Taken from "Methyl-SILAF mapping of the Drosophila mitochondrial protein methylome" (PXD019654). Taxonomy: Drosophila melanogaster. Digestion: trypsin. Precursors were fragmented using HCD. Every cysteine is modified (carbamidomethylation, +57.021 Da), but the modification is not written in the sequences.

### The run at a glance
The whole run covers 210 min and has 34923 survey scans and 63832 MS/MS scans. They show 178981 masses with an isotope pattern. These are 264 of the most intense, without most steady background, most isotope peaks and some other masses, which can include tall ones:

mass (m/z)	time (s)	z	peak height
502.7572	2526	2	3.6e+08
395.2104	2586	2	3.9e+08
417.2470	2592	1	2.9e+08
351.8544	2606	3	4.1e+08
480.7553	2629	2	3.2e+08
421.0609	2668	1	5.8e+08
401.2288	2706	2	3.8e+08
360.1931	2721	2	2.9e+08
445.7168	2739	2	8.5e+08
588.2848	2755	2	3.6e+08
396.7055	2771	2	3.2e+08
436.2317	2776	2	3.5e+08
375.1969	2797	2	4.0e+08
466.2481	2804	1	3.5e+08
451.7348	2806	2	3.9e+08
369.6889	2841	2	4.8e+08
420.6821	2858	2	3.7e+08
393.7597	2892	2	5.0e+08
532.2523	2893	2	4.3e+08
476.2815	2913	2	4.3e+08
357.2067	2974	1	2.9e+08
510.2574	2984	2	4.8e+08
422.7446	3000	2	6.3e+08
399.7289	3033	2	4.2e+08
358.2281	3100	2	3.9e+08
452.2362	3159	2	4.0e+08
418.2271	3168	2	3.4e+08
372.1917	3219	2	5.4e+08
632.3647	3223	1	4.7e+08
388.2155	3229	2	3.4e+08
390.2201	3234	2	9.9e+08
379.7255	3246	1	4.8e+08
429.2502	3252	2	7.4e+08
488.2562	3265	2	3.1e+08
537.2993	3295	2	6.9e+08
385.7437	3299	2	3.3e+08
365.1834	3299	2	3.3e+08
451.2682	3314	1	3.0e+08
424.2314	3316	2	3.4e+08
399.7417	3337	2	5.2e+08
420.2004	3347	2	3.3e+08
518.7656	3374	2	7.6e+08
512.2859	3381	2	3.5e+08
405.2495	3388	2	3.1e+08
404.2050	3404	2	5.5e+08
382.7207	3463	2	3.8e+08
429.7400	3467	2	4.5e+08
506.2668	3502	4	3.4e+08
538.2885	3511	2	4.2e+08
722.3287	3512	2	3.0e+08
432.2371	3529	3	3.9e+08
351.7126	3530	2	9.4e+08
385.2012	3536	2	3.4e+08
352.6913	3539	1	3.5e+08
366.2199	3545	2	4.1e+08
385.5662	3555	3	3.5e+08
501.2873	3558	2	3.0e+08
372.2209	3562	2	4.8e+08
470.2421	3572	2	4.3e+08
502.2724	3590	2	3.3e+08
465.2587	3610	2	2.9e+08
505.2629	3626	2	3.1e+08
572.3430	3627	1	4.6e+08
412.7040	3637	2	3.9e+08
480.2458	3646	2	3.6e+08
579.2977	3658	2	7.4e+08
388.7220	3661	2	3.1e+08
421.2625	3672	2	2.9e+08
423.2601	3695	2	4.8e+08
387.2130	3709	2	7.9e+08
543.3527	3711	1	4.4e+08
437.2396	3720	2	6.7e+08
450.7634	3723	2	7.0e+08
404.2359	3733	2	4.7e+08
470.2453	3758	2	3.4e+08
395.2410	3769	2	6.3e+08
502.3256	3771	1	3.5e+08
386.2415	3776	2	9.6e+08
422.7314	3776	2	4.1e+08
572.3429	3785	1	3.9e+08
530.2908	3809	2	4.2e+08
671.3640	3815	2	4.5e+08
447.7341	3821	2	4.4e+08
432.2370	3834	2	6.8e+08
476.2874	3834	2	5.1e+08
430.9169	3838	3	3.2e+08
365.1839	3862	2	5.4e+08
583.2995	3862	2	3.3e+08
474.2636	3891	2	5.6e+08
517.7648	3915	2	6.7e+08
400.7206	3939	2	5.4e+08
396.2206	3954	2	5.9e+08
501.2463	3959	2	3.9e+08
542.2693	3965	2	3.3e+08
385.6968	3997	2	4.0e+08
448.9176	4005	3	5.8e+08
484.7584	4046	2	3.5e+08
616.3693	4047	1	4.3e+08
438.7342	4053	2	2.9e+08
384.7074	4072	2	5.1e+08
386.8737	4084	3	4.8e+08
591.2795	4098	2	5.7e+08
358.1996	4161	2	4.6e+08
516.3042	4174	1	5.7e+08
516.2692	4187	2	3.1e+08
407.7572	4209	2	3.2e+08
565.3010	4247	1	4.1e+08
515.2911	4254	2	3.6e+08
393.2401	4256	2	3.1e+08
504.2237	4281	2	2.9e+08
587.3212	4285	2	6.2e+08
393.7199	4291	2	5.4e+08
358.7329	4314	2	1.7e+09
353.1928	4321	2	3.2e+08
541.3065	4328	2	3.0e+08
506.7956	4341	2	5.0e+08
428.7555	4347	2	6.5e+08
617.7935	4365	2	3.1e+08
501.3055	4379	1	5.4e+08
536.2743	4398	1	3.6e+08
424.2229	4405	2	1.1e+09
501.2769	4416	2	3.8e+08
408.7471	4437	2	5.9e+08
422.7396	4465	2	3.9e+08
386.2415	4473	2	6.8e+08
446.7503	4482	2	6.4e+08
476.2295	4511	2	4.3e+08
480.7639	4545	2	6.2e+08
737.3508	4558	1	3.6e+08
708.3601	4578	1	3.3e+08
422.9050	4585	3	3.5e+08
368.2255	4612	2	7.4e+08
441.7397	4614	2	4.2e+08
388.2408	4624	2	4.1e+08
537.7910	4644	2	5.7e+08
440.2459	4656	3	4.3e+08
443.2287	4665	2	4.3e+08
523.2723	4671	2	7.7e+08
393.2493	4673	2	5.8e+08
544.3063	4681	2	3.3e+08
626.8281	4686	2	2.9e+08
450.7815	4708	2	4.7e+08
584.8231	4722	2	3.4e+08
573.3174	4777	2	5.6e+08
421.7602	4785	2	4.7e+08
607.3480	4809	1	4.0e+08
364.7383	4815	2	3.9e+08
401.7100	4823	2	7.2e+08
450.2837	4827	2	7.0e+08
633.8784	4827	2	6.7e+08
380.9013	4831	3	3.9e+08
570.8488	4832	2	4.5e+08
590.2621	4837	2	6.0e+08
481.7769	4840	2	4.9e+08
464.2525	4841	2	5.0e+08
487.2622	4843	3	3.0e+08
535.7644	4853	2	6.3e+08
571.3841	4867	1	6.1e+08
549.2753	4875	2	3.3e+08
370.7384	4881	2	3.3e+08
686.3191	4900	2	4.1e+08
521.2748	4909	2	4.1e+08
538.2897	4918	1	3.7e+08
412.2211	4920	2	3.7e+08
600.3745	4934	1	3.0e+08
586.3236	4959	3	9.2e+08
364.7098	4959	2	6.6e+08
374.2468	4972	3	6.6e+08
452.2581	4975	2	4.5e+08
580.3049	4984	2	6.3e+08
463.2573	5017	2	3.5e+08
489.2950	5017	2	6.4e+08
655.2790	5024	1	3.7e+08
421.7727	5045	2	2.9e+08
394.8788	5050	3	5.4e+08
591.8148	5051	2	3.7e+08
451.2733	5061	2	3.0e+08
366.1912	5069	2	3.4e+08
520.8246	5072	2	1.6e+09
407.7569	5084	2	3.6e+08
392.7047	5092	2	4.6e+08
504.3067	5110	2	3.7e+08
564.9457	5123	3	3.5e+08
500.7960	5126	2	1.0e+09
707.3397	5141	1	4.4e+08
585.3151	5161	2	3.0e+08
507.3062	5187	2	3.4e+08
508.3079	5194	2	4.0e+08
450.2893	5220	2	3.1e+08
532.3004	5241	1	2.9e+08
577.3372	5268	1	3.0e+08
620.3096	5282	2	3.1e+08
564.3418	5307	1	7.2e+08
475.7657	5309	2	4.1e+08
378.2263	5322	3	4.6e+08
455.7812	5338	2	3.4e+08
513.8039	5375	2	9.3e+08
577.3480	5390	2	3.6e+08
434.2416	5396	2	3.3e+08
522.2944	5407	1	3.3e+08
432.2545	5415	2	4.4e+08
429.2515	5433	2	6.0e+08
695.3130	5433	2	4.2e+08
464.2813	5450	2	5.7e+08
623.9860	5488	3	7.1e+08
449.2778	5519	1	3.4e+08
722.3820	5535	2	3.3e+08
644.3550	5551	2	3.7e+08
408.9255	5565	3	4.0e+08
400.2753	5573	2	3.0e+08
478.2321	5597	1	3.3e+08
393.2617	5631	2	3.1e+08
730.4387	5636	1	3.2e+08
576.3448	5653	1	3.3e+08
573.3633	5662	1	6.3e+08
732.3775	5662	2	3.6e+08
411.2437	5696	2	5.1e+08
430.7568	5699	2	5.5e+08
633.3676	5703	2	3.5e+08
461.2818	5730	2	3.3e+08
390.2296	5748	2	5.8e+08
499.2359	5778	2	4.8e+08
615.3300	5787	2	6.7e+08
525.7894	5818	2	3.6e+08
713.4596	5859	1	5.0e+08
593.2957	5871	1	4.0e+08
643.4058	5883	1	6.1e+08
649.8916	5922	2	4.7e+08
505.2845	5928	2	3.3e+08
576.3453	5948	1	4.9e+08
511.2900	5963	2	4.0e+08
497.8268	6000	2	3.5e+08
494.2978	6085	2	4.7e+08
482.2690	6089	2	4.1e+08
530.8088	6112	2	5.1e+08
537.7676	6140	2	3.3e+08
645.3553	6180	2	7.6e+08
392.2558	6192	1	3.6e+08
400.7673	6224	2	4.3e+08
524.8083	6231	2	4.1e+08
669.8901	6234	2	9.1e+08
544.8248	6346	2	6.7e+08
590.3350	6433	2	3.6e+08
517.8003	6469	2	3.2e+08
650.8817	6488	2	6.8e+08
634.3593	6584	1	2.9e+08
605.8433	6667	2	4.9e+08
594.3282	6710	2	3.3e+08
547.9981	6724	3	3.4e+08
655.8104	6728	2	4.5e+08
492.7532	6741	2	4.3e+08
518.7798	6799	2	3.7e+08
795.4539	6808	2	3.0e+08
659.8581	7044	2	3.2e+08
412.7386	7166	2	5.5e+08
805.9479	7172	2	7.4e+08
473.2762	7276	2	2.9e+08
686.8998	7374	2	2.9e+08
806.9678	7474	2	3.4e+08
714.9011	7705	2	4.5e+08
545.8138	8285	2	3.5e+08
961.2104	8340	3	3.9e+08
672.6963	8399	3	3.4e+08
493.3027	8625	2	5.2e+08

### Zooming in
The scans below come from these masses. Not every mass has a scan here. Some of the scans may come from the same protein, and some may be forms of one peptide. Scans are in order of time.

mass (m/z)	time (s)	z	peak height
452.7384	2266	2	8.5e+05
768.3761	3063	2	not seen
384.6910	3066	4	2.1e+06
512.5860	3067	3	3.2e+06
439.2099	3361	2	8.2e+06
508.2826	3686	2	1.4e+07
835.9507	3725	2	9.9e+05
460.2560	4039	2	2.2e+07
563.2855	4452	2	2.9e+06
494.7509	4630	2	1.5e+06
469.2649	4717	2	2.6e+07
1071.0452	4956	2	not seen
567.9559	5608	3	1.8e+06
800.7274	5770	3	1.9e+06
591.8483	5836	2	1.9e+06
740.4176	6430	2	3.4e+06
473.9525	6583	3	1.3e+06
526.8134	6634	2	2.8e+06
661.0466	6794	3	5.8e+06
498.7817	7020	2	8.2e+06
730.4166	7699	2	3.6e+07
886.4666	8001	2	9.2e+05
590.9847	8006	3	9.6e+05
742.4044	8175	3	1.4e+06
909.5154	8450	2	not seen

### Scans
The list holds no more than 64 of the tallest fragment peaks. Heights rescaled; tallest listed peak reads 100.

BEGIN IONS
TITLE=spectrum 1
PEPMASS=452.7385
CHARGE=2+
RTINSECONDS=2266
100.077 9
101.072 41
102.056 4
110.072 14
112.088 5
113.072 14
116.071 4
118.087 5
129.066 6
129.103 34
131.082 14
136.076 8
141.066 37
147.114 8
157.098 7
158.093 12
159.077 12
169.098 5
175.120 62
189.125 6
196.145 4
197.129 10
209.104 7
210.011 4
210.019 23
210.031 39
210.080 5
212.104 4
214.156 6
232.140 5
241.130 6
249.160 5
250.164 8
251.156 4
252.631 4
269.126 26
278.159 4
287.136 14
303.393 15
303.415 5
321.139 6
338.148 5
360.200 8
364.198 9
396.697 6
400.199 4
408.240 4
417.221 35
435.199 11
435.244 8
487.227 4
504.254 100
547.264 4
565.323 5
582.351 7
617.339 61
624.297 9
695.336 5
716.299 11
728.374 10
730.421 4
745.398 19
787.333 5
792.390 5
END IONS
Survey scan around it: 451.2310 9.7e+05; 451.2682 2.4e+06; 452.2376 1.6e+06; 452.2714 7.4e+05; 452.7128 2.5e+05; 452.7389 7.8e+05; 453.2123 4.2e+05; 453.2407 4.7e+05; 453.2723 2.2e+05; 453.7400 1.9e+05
ID: GTQLSGGQR isolated at M+1 - very strong
Fragment matches: 101.072 Imm-Q; 112.088 Imm-R-17; 131.082 a2; 141.066 b2-18; 158.093 y1-17; 159.077 b2; 175.120 y1; 252.631 y5(2+); 269.126 b3-18; 287.136 b3; 360.200 y3; 364.198 y7-18(2+); 400.199 y4-17; 417.221 y4; 487.227 y5-17; 504.254 y5; 617.339 y6; 728.374 y7-17; 745.398 y7

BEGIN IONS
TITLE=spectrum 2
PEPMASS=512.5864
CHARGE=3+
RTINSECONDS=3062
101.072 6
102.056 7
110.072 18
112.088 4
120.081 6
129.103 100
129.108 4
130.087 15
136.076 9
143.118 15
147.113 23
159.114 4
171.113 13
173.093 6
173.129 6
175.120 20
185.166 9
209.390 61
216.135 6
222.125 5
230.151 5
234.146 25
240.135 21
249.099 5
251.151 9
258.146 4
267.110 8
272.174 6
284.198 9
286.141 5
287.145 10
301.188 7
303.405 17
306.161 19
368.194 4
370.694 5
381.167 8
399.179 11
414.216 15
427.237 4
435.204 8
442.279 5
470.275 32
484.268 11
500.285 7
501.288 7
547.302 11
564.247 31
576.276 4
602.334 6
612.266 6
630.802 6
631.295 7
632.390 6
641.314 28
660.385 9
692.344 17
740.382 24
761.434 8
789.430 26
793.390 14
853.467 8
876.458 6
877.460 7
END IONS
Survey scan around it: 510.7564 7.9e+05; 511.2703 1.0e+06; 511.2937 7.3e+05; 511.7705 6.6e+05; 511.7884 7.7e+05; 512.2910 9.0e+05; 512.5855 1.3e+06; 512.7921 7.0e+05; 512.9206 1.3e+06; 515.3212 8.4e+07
ID: EKQEDITKEEMR - very strong
Fragment matches: 101.072 Imm-Q; 102.056 a1; 112.088 Imm-R-17; 175.120 y1; 230.151 a2; 240.135 b2-18; 258.146 b2; 306.161 y2; 368.194 b3-18; 435.204 y3; 564.247 y4; 612.266 b5-18; 630.802 y10-18(2+); 631.295 y10-17(2+); 692.344 y5; 793.390 y6
Probably co-isolated: RVQYLESK/2 at m/z 511.79, with 147.113 y1; 234.146 y2; 547.302 b4; 660.385 b5; 789.430 b6; 876.458 b7

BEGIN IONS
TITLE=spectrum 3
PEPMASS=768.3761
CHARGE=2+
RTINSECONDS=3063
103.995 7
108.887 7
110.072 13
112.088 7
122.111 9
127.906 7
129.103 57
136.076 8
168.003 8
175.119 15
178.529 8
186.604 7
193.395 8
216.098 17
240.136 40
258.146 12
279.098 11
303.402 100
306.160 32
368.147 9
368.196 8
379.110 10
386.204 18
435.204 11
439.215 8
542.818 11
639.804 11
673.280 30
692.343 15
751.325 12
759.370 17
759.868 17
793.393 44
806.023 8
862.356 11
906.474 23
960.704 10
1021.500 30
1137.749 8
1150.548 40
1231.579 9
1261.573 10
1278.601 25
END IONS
The same neutral mass as scan 2, at another charge and at about the same time. Shared peaks include scan 2's b2, y1, y2, y3, y5 and y6.
ID: EKQEDITKEEMR - very strong
Fragment matches: 112.088 Imm-R-17; 175.119 y1; 240.136 b2-18; 258.146 b2; 306.160 y2; 368.196 b3-18; 386.204 b3; 435.204 y3; 639.804 y10(2+); 692.343 y5; 759.370 prec-18(2+); 759.868 prec-17(2+); 793.393 y6; 906.474 y7; 1021.500 y8; 1150.548 y9; 1261.573 y10-17; 1278.601 y10

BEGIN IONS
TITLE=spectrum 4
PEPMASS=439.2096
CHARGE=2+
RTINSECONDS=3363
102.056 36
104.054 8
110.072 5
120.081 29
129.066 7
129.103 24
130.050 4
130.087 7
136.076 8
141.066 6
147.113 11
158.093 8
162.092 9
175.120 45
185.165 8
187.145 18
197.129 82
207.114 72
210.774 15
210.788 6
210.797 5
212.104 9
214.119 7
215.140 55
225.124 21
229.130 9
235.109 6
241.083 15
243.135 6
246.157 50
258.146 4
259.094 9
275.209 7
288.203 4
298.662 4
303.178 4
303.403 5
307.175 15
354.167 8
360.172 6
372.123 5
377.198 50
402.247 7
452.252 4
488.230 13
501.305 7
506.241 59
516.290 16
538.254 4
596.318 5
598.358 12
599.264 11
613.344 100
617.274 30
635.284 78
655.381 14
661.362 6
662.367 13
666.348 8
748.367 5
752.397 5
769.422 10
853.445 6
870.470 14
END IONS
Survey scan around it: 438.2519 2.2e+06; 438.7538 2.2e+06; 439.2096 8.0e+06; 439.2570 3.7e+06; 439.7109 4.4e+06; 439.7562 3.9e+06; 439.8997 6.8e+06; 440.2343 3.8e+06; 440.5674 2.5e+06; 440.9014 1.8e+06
ID: ELEEMAR - very strong
Fragment matches: 102.056 a1; 104.054 Imm-M; 158.093 y1-17; 175.120 y1; 215.140 a2; 225.124 b2-18; 229.130 y2-17; 241.083 int EE-18; 243.135 b2; 246.157 y2; 259.094 int EE; 354.167 b3-18; 360.172 y3-17; 377.198 y3; 488.230 y4-18; 506.241 y4; 617.274 y5-18; 635.284 y5; 748.367 y6
Probably co-isolated: SFGGVTNGPPEKK/3 at m/z 439.90, with 147.113 y1; 235.109 b2; 275.209 y2; 501.305 y4; 598.358 y5; 655.381 y6; 769.422 y7; 870.470 y8

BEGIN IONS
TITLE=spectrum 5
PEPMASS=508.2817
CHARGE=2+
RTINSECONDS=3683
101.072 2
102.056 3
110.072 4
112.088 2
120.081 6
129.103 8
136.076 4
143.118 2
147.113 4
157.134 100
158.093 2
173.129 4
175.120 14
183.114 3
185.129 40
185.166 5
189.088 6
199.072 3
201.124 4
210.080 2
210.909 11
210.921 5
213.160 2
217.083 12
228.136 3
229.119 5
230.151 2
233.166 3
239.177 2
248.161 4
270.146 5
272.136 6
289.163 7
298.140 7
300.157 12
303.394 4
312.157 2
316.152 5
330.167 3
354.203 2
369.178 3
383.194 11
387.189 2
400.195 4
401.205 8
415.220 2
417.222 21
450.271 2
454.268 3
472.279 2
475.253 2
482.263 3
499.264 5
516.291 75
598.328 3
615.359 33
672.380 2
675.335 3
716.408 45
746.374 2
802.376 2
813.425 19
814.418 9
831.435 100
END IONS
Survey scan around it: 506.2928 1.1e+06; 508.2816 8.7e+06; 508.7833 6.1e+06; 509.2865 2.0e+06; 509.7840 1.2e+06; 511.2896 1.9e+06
ID: ALDTVVQNR - very strong
Fragment matches: 101.072 Imm-Q; 112.088 Imm-R-17; 157.134 a2; 158.093 y1-17; 173.129 int TV-28; 175.120 y1; 183.114 int TV-18; 185.129 b2; 189.088 int DT-28; 199.072 int DT-18; 201.124 int TV; 217.083 int DT; 228.136 int VQ; 229.119 int LD; 272.136 y2-17; 289.163 y2; 298.140 int DTV-18; 300.157 b3; 312.157 int LDT-18; 316.152 int DTV; 330.167 int LDT; 383.194 b4-18; 400.195 y3-17; 401.205 b4; 415.220 int DTVV; 417.222 y3; 482.263 b5-18; 499.264 y4-17; 516.291 y4; 598.328 y5-17; 615.359 y5; 716.408 y6; 813.425 y7-18; 831.435 y7

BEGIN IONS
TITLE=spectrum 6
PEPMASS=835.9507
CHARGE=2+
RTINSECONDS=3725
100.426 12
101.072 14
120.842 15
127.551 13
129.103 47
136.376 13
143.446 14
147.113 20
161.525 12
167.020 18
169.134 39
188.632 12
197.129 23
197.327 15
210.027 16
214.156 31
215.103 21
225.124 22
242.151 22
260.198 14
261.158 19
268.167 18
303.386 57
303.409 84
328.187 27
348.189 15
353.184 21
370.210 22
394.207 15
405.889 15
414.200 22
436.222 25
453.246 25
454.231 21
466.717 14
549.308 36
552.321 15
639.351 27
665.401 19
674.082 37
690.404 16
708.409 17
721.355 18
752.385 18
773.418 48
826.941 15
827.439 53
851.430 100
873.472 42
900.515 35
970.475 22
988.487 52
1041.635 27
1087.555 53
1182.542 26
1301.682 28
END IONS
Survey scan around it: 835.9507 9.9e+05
ID: QLQTIVHPDKYSNK - very strong
Fragment matches: 101.072 a1; 129.103 y1-18; 147.113 y1; 214.156 a2; 225.124 b2-17; 242.151 b2; 261.158 y2; 348.189 y3; 353.184 b3-17; 370.210 b3; 453.246 b4-18; 454.231 b4-17; 639.351 y5; 665.401 b6-18; 826.941 prec-18(2+); 827.439 prec-17(2+); 851.430 y7; 970.475 y8-18; 988.487 y8; 1087.555 y9; 1301.682 y11

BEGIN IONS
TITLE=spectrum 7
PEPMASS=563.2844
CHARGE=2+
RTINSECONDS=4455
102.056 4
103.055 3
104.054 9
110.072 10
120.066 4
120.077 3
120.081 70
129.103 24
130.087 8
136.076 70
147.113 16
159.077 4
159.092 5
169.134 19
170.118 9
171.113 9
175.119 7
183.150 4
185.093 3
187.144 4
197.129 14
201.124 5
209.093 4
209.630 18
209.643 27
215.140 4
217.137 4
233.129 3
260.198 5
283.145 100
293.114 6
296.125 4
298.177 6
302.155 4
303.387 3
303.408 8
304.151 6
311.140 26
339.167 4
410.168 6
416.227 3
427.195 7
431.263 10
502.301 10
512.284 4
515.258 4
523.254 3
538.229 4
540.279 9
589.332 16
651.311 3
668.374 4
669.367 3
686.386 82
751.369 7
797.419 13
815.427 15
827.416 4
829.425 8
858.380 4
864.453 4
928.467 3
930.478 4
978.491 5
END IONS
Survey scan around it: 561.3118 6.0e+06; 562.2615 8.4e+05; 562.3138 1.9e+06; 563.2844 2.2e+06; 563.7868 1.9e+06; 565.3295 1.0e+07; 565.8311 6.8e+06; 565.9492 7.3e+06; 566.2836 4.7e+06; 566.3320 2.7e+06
ID: FYEPSAGNIK - very strong
Fragment matches: 102.056 Imm-E; 120.081 Imm-F; 129.103 y1-18; 130.087 y1-17; 136.076 Imm-Y; 147.113 y1; 159.077 int SA; 185.093 int PS; 260.198 y2; 283.145 a2; 293.114 int YE; 311.140 b2; 427.195 int PSAGN; 431.263 y4; 502.301 y5; 540.279 int PSAGNI; 589.332 y6; 668.374 y7-18; 686.386 y7; 797.419 y8-18; 815.427 y8; 978.491 y9

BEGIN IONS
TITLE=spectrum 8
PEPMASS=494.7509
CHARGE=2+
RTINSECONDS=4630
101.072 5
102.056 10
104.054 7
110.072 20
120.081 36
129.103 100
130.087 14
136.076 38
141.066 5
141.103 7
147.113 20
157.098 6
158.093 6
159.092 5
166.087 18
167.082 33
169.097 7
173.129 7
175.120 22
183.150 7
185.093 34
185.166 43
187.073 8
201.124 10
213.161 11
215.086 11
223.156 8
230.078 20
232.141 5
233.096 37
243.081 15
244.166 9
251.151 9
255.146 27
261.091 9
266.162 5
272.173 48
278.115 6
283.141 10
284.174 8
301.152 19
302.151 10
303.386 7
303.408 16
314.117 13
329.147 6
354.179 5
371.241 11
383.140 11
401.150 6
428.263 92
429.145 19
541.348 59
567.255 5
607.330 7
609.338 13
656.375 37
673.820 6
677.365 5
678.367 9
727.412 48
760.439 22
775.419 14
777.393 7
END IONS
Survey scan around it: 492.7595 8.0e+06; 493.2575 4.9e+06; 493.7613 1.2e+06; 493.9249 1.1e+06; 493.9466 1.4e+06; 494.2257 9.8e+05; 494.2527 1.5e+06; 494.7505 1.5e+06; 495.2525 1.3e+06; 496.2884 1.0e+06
ID: EMADLGVPR isolated at M+1 - strong
Fragment matches: 102.056 a1; 104.054 Imm-M; 158.093 y1-17; 175.120 y1; 233.096 a2; 243.081 b2-18; 255.146 y2-17; 261.091 b2; 272.173 y2; 314.117 b3-18; 371.241 y3; 428.263 y4; 429.145 b4-18; 541.348 y5; 656.375 y6; 727.412 y7

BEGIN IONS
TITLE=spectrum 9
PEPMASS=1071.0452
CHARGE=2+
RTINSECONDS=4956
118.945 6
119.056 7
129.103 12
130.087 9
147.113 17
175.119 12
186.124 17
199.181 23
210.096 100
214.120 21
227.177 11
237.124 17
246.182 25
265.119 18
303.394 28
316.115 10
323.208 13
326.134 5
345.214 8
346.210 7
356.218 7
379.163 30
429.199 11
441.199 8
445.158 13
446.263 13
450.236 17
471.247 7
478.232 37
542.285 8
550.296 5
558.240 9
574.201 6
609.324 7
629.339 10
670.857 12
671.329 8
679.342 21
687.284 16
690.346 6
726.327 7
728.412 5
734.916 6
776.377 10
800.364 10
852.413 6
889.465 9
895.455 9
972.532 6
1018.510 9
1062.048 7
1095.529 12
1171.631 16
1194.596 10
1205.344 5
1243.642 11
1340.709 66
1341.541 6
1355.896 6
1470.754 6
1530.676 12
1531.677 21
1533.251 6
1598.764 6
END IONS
ID: LIEDAEEPPKELSAGDAEVK isolated at M+1 - very strong
Fragment matches: 129.103 y1-18; 130.087 y1-17; 147.113 y1; 199.181 a2; 227.177 b2; 246.182 y2; 316.115 int EDA; 323.208 int PPK; 356.218 b3; 429.199 int IEDA; 445.158 int EDAE; 446.263 y4; 471.247 b4; 542.285 b5; 670.857 y13(2+); 671.329 b6; 776.377 y8; 800.364 b7; 889.465 y9; 1018.510 y10; 1243.642 y12; 1340.709 y13

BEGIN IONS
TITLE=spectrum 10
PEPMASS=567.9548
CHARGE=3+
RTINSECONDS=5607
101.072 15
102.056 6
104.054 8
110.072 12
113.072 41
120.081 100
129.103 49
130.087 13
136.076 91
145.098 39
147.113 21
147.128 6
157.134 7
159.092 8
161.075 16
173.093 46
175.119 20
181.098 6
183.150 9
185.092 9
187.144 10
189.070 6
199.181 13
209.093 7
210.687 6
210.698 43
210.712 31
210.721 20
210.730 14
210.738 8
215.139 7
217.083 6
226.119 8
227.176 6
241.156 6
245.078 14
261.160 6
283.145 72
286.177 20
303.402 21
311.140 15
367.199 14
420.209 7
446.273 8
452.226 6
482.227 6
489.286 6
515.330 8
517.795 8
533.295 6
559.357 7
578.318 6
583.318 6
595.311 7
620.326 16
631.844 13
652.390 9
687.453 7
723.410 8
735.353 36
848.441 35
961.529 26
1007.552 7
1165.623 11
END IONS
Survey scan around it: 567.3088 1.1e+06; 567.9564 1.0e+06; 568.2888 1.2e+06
Against scan 7, this peptide measures about 576.29 Da heavier. Recurring here: that scan's b2 and y1. Shifted by that mass: that scan's y4 to 1007.552 (y9 here), y6 to 1165.623 (y11 here).
ID: FYEPSAGNIKLDGYK - very strong
Fragment matches: 102.056 Imm-E; 120.081 Imm-F; 129.103 y1-18; 130.087 y1-17; 136.076 Imm-Y; 147.113 y1; 283.145 a2; 311.140 b2; 367.199 y3; 482.227 y4; 583.318 y11(2+); 595.311 y5; 631.844 y12(2+); 723.410 y6; 1007.552 y9; 1165.623 y11

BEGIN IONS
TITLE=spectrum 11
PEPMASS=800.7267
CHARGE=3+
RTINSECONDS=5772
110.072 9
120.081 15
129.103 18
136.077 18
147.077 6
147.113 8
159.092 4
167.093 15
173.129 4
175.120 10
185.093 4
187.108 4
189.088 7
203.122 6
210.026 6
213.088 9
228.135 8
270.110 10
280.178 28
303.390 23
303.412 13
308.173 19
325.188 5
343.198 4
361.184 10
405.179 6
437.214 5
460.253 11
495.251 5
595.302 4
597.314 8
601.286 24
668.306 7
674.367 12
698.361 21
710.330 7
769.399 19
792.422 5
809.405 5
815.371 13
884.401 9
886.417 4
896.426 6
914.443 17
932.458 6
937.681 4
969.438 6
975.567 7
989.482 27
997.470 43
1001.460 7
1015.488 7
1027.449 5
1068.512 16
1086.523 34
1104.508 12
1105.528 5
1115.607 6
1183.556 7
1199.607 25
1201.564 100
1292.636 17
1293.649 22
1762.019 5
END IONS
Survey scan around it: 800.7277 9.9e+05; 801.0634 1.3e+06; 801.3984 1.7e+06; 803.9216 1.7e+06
ID: LSQSHDFVTALPDGYATHVGER - very strong
Fragment matches: 110.072 Imm-H; 120.081 Imm-F; 136.077 Imm-Y; 173.129 a2; 175.120 y1; 185.093 int PD-28; 213.088 int PD; 270.110 int PDG; 361.184 y3; 460.253 y4; 495.251 y9(2+); 597.314 y5; 601.286 y11(2+); 668.306 b6; 698.361 y6; 769.399 y7; 815.371 b7; 896.426 b8-18; 914.443 b8; 932.458 y8; 989.482 y9; 997.470 b9-18; 1015.488 b9; 1068.512 b10-18; 1086.523 b10; 1104.508 y10; 1183.556 y11-18; 1199.607 b11; 1201.564 y11

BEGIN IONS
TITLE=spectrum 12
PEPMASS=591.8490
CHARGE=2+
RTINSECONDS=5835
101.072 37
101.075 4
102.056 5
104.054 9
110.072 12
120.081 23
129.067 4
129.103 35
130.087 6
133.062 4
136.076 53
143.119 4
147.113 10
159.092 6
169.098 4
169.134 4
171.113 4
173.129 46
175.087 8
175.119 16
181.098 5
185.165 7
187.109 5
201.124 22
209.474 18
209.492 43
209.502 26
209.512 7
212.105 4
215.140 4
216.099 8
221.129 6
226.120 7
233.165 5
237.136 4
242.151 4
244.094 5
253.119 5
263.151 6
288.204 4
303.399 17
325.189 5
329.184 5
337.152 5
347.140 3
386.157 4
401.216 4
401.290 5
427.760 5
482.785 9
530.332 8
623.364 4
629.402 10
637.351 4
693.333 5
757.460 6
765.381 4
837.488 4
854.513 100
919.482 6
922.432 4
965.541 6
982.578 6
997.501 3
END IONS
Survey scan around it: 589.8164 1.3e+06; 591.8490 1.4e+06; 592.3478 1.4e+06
ID: SLQPQVELLR - very strong
Fragment matches: 101.072 Imm-Q; 102.056 Imm-E; 173.129 a2; 175.119 y1; 201.124 b2; 288.204 y2; 325.189 int PQV; 329.184 b3; 401.290 y3; 427.760 y7(2+); 482.785 y8-18(2+); 530.332 y4; 629.402 y5; 757.460 y6; 765.381 b7-17; 837.488 y7-17; 854.513 y7; 965.541 y8-17; 982.578 y8

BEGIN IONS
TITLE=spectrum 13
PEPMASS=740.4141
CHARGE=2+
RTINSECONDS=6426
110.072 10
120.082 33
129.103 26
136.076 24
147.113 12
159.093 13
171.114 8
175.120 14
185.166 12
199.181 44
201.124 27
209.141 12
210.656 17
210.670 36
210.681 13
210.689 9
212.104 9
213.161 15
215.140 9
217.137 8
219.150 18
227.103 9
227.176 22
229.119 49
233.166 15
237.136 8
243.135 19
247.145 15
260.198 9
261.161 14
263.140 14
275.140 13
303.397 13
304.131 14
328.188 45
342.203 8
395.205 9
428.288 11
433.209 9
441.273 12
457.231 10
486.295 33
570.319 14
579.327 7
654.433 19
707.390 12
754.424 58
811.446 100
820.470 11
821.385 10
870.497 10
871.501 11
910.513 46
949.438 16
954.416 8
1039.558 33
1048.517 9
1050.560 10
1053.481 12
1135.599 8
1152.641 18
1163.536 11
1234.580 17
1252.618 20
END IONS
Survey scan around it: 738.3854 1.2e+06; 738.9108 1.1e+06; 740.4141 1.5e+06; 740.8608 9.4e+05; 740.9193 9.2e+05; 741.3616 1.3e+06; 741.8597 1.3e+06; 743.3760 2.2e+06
ID: DLVLEVGPGPGGITR - very strong
Fragment matches: 175.120 y1; 201.124 a2; 212.104 int GPG; 229.119 b2; 328.188 b3; 342.203 int VLE; 441.273 b4; 570.319 b5; 754.424 y8; 811.446 y9; 910.513 y10; 1039.558 y11; 1152.641 y12

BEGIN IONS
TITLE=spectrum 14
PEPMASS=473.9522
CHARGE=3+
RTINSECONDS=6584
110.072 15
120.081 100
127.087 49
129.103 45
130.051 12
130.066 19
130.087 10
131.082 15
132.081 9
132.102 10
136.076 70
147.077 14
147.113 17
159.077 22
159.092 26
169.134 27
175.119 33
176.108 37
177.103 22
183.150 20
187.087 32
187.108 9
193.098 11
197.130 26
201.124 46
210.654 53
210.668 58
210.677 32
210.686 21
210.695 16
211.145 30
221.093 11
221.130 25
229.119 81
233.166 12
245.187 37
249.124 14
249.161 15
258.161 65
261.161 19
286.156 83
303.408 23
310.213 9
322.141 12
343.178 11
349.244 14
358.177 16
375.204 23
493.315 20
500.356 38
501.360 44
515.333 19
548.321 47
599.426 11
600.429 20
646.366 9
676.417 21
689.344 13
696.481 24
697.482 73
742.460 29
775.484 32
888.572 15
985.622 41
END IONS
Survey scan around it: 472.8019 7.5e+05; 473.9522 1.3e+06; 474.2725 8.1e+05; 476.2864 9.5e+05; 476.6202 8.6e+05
ID: TGYLPLVKPYLR - very strong
Fragment matches: 131.082 a2; 136.076 Imm-Y; 159.077 b2; 175.119 y1; 322.141 b3; 493.315 y8(2+); 548.321 y4; 676.417 y5; 775.484 y6; 888.572 y7; 985.622 y8

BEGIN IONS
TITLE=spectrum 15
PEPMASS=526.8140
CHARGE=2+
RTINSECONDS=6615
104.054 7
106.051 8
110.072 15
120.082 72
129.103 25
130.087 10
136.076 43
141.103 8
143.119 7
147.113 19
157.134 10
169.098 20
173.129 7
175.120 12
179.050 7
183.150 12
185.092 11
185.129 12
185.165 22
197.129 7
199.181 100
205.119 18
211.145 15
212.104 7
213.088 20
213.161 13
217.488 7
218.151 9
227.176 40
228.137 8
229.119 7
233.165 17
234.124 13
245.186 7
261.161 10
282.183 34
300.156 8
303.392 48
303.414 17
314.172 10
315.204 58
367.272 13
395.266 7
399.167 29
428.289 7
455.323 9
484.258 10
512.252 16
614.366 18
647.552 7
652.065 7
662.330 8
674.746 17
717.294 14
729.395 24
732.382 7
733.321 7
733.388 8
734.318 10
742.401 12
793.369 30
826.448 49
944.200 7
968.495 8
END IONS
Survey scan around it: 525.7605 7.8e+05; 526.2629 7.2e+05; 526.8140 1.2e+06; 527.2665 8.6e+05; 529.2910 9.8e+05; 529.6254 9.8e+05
ID: IIPDWLPAK - very strong
Fragment matches: 129.103 y1-18; 130.087 y1-17; 147.113 y1; 199.181 a2; 218.151 y2; 227.176 b2; 282.183 int LPA; 315.204 y3; 399.167 int PDW; 428.289 y4; 512.252 int IPDW; 614.366 y5; 729.395 y6; 826.448 y7

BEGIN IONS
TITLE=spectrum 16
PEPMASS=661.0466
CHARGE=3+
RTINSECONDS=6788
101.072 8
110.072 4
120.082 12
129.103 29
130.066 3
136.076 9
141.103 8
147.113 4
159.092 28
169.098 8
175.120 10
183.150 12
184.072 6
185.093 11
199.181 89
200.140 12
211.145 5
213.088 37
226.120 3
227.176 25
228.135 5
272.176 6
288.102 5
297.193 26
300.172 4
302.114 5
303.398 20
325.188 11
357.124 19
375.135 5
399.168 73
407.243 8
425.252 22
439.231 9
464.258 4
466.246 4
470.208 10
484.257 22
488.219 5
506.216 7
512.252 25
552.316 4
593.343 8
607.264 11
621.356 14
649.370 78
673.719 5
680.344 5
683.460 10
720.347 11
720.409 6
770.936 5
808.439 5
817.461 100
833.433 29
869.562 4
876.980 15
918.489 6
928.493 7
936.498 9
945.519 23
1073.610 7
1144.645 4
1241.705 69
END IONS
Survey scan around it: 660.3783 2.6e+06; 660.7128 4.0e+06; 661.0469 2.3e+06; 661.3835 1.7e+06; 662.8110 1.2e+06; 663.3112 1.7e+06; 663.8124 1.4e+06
ID: IIPDWLPAKQPAPITYR isolated at M+2 - very strong
Fragment matches: 101.072 Imm-Q; 136.076 Imm-Y; 141.103 int PA-28; 159.092 Imm-W; 169.098 int PA; 175.120 y1; 183.150 int IP-28; 185.093 int PD-28; 199.181 a2; 200.140 int AK; 211.145 int IP; 213.088 int PD; 226.120 int QP; 227.176 b2; 272.176 int WL-28; 297.193 int PAK; 300.172 int WL; 302.114 int DW; 325.188 y5(2+); 399.168 int PDW; 425.252 int PAKQ; 439.231 y3; 464.258 y8-18(2+); 512.252 int IPDW; 552.316 y4; 593.343 int PAKQPA; 621.356 y11(2+); 649.370 y5; 680.344 int PDWLPA; 720.409 y6; 817.461 y7; 876.980 y15(2+); 928.493 y8-17; 945.519 y8; 1073.610 y9; 1144.645 y10; 1241.705 y11

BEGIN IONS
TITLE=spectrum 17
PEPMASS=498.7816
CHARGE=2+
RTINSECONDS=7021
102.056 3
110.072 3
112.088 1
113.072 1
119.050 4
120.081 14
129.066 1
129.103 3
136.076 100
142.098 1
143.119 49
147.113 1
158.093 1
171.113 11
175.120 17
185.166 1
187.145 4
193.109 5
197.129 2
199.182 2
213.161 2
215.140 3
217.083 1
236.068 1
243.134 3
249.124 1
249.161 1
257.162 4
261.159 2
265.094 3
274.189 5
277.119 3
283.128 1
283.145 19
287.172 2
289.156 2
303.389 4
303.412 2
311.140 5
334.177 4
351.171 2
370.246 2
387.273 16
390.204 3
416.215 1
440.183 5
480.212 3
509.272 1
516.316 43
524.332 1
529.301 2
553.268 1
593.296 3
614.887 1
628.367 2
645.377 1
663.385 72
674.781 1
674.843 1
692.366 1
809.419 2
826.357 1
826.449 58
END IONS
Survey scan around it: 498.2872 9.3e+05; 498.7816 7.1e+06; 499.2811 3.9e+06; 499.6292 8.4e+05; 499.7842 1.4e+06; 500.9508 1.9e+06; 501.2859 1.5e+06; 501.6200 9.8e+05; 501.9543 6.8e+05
ID: GLYFELVR - very strong
Fragment matches: 102.056 Imm-E; 112.088 Imm-R-17; 120.081 Imm-F; 136.076 Imm-Y; 143.119 a2; 158.093 y1-17; 171.113 b2; 175.120 y1; 185.166 int LV-28; 213.161 int LV; 215.140 int EL-28; 243.134 int EL; 249.124 int FE-28; 257.162 y2-17; 274.189 y2; 277.119 int FE; 283.145 int YF-28; 311.140 int YF; 334.177 b3; 370.246 y3-17; 387.273 y3; 390.204 int FEL; 440.183 int YFE; 516.316 y4; 553.268 int LYFE; 645.377 y5-18; 663.385 y5; 809.419 y6-17; 826.449 y6

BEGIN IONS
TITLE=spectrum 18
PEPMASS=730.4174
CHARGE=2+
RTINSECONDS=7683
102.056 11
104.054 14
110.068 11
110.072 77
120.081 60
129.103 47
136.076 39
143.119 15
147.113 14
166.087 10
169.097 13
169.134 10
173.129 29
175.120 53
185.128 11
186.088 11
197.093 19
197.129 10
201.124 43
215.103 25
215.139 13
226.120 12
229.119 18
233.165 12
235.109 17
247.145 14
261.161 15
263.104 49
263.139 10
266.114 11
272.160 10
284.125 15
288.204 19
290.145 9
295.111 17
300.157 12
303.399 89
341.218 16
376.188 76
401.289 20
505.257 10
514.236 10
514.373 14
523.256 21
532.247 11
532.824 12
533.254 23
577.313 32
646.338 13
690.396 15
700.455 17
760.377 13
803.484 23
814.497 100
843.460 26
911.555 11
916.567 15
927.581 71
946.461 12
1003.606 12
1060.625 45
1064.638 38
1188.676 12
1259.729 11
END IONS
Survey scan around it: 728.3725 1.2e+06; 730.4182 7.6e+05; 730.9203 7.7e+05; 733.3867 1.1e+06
ID: SLAQGSILLGTMIR - strong
Fragment matches: 104.054 Imm-M; 173.129 a2; 175.120 y1; 201.124 b2; 272.160 b3; 288.204 y2; 577.313 y5; 690.396 y6; 803.484 y7; 916.567 y8; 1003.606 y9; 1060.625 y10; 1188.676 y11; 1259.729 y12

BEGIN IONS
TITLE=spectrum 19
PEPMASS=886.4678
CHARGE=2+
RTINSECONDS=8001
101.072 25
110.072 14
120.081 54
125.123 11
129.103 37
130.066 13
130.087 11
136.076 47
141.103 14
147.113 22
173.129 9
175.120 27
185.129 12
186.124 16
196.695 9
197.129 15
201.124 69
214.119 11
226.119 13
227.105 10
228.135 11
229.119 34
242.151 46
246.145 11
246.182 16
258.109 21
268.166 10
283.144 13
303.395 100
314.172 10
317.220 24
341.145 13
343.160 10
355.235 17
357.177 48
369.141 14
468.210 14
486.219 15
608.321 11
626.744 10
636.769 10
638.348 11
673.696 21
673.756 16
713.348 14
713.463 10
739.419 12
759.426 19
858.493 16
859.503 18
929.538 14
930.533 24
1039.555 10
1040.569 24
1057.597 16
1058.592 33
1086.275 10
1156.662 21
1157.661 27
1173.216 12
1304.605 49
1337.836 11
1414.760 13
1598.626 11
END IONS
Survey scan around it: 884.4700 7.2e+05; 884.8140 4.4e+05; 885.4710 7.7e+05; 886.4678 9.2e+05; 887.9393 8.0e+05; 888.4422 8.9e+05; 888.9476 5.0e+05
ID: DIQEQVQ(+0.98)AVEDVVAVK isolated at M+1 - weak or DIQEQVQAVEDVVAVK isolated at M+2 - very weak or DIQEQ(+0.98)VQAVEDVVAVK isolated at M+1 - very weak
The 1 Da shift has two readings: isotope or deamidation.
Fragment matches for the leading candidate: 101.072 Imm-Q; 129.103 y1-18; 130.087 y1-17; 147.113 y1; 201.124 a2; 229.119 b2; 246.182 y2; 314.172 int DVV; 317.220 y3; 357.177 b3; 468.210 b4-18; 486.219 b4; 713.348 b6; 759.426 y7; 858.493 y8; 859.503 y8+i; 929.538 y9; 930.533 y9+i; 1040.569 y10-18; 1058.592 y10; 1157.661 y11; 1414.760 y13

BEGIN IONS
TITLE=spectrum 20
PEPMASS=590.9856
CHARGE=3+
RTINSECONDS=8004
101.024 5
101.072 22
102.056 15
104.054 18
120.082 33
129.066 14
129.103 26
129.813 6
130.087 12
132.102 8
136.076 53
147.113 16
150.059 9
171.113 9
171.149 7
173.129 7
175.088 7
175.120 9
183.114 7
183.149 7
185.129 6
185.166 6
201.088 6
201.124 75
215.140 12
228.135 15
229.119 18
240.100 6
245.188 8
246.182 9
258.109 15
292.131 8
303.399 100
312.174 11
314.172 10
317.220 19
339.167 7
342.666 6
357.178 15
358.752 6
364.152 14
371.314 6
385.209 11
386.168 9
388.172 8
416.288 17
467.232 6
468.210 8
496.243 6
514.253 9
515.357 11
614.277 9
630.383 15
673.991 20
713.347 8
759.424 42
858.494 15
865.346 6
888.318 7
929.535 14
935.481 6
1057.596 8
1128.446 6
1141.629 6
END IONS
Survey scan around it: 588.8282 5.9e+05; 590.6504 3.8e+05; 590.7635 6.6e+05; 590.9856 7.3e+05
ID: DIQEQVQAVEDVVAVK isolated at M+1 - very strong
Fragment matches: 101.072 Imm-Q; 102.056 Imm-E; 129.103 y1-18; 130.087 y1-17; 147.113 y1; 201.124 a2; 229.119 b2; 246.182 y2; 314.172 int DVV; 317.220 y3; 339.167 b3-18; 357.178 b3; 385.209 int DVVA; 386.168 int QEQ; 416.288 y4; 468.210 b4-18; 515.357 y5; 614.277 b5; 630.383 y6; 713.347 b6; 759.424 y7; 858.494 y8; 929.535 y9; 1057.596 y10

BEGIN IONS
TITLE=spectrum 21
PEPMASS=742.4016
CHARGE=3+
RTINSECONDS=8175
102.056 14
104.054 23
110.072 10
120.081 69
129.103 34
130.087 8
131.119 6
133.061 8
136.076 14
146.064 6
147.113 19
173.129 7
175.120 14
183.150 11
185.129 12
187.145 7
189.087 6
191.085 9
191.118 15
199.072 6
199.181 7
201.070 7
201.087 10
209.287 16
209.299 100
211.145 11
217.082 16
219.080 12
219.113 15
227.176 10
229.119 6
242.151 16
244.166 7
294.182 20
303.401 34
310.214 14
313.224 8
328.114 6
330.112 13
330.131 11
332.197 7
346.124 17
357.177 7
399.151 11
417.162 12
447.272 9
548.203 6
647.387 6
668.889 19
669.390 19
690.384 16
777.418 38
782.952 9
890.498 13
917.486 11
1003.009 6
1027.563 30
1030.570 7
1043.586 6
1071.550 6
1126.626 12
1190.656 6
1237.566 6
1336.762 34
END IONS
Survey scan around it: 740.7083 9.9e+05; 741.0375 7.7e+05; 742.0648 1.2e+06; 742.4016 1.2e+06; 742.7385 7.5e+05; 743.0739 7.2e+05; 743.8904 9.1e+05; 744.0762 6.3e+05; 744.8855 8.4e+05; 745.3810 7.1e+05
ID: MSEEALAGVPLVHISPEGIFK isolated at M+1 - very strong
Fragment matches: 102.056 Imm-E; 104.054 Imm-M; 110.072 Imm-H; 120.081 Imm-F; 129.103 y1-18; 130.087 y1-17; 147.113 y1; 191.085 a2; 201.070 b2-18; 219.080 b2; 242.151 int LAG; 294.182 y2; 310.214 int VPL; 328.114 int SEE-18; 330.112 b3-18; 330.131 int EEA; 346.124 int SEE; 417.162 int SEEA; 447.272 int PLVH; 548.203 b5; 647.387 int PLVHIS; 668.889 y12(2+); 669.390 y12(2+)+i; 690.384 y6; 777.418 y7; 890.498 y8; 1027.563 y9; 1126.626 y10; 1336.762 y12

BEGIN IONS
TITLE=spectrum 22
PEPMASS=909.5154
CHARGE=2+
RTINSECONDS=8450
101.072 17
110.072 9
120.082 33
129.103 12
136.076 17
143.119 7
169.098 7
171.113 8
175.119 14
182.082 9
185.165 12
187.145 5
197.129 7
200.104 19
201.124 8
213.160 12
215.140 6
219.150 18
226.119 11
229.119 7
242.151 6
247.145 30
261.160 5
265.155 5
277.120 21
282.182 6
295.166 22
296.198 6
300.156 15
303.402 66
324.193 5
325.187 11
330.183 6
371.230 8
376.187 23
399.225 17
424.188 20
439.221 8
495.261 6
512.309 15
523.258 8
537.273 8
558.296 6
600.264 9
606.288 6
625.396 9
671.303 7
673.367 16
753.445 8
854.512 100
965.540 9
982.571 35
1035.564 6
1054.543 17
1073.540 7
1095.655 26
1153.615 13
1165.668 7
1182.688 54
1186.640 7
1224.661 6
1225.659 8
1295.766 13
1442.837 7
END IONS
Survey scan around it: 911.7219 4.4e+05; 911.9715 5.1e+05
Against scan 12, the neutral mass is about 635.33 Da heavier. Recurring here: that scan's y1, y7 and y8.
ID: VFEFLSLQPQVELLR - very strong
Fragment matches: 101.072 Imm-Q; 120.082 Imm-F; 175.119 y1; 201.124 int LS; 219.150 a2; 226.119 int QP; 229.119 int VE; 242.151 int LQ; 247.145 b2; 261.160 int FL; 277.120 int FE; 325.187 int PQV; 376.187 b3; 424.188 int FEF; 495.261 a4; 523.258 b4; 537.273 int FEFL; 854.512 y7; 965.540 y8-17; 982.571 y8; 1095.655 y9; 1165.668 y10-17; 1182.688 y10; 1295.766 y11; 1442.837 y12

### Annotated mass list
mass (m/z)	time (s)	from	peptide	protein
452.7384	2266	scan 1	GTQLSGGQR isolated at M+1	Mitochondrial potassium channel ATP-binding subunit (Q9VYL5)
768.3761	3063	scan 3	EKQEDITKEEMR	mRpL45
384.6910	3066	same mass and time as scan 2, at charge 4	EKQEDITKEEMR	mRpL45
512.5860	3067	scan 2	EKQEDITKEEMR	mRpL45
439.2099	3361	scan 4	ELEEMAR	Hsc20
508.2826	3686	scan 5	ALDTVVQNR	Mitochondrial potassium channel ATP-binding subunit (Q9VYL5)
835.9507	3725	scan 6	QLQTIVHPDKYSNK	Hsc20
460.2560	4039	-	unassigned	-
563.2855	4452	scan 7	FYEPSAGNIK	Mitochondrial potassium channel ATP-binding subunit (Q9VYL5)
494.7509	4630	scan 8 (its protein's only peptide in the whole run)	EMADLGVPR isolated at M+1	LysS (rests on one peptide)
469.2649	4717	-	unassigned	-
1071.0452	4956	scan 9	LIEDAEEPPKELSAGDAEVK isolated at M+1	mRpL45
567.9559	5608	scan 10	FYEPSAGNIKLDGYK	Mitochondrial potassium channel ATP-binding subunit (Q9VYL5)
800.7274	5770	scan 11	LSQSHDFVTALPDGYATHVGER	Mitochondrial potassium channel ATP-binding subunit (Q9VYL5)
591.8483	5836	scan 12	SLQPQVELLR	Mitochondrial potassium channel ATP-binding subunit (Q9VYL5)
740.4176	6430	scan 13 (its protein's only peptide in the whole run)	DLVLEVGPGPGGITR	mtTFB1 (rests on one peptide)
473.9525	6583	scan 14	TGYLPLVKPYLR	Chc
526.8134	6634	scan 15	IIPDWLPAK	mRpL45
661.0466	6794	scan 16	IIPDWLPAKQPAPITYR isolated at M+2	mRpL45
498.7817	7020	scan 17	GLYFELVR	Mitochondrial potassium channel ATP-binding subunit (Q9VYL5)
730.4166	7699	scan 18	SLAQGSILLGTMIR	Mitochondrial potassium channel ATP-binding subunit (Q9VYL5)
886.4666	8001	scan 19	DIQEQVQ(+0.98)AVEDVVAVK isolated at M+1 (uncertain)	Mitochondrial potassium channel ATP-binding subunit (Q9VYL5)
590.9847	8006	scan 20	DIQEQVQAVEDVVAVK isolated at M+1	Mitochondrial potassium channel ATP-binding subunit (Q9VYL5)
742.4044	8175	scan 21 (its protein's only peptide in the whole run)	MSEEALAGVPLVHISPEGIFK isolated at M+1	janA (rests on one peptide)
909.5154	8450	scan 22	VFEFLSLQPQVELLR	Mitochondrial potassium channel ATP-binding subunit (Q9VYL5)

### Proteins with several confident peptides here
- Scans 1, 5, 7, 10, 11, 12, 17, 18, 19, 20 and 22: 10 peptides of Mitochondrial potassium channel ATP-binding subunit (Dmel\CG1824, Q9VYL5). These scans cover residues 414-427, 435-449, 513-527, 577-607, 643-651, 691-698 and 704-719 of its 761 residues.
- Scans 2, 3, 9, 15 and 16: 4 peptides of Large ribosomal subunit protein mL45 (mRpL45, Q9VCX3). These scans cover residues 77-88 and 296-332 of its 361 residues.
- Scans 4 and 6: 2 peptides of Heat shock protein cognate 20 (Hsc20, A8JNT7). These scans cover residues 99-112 and 193-199 of its 240 residues.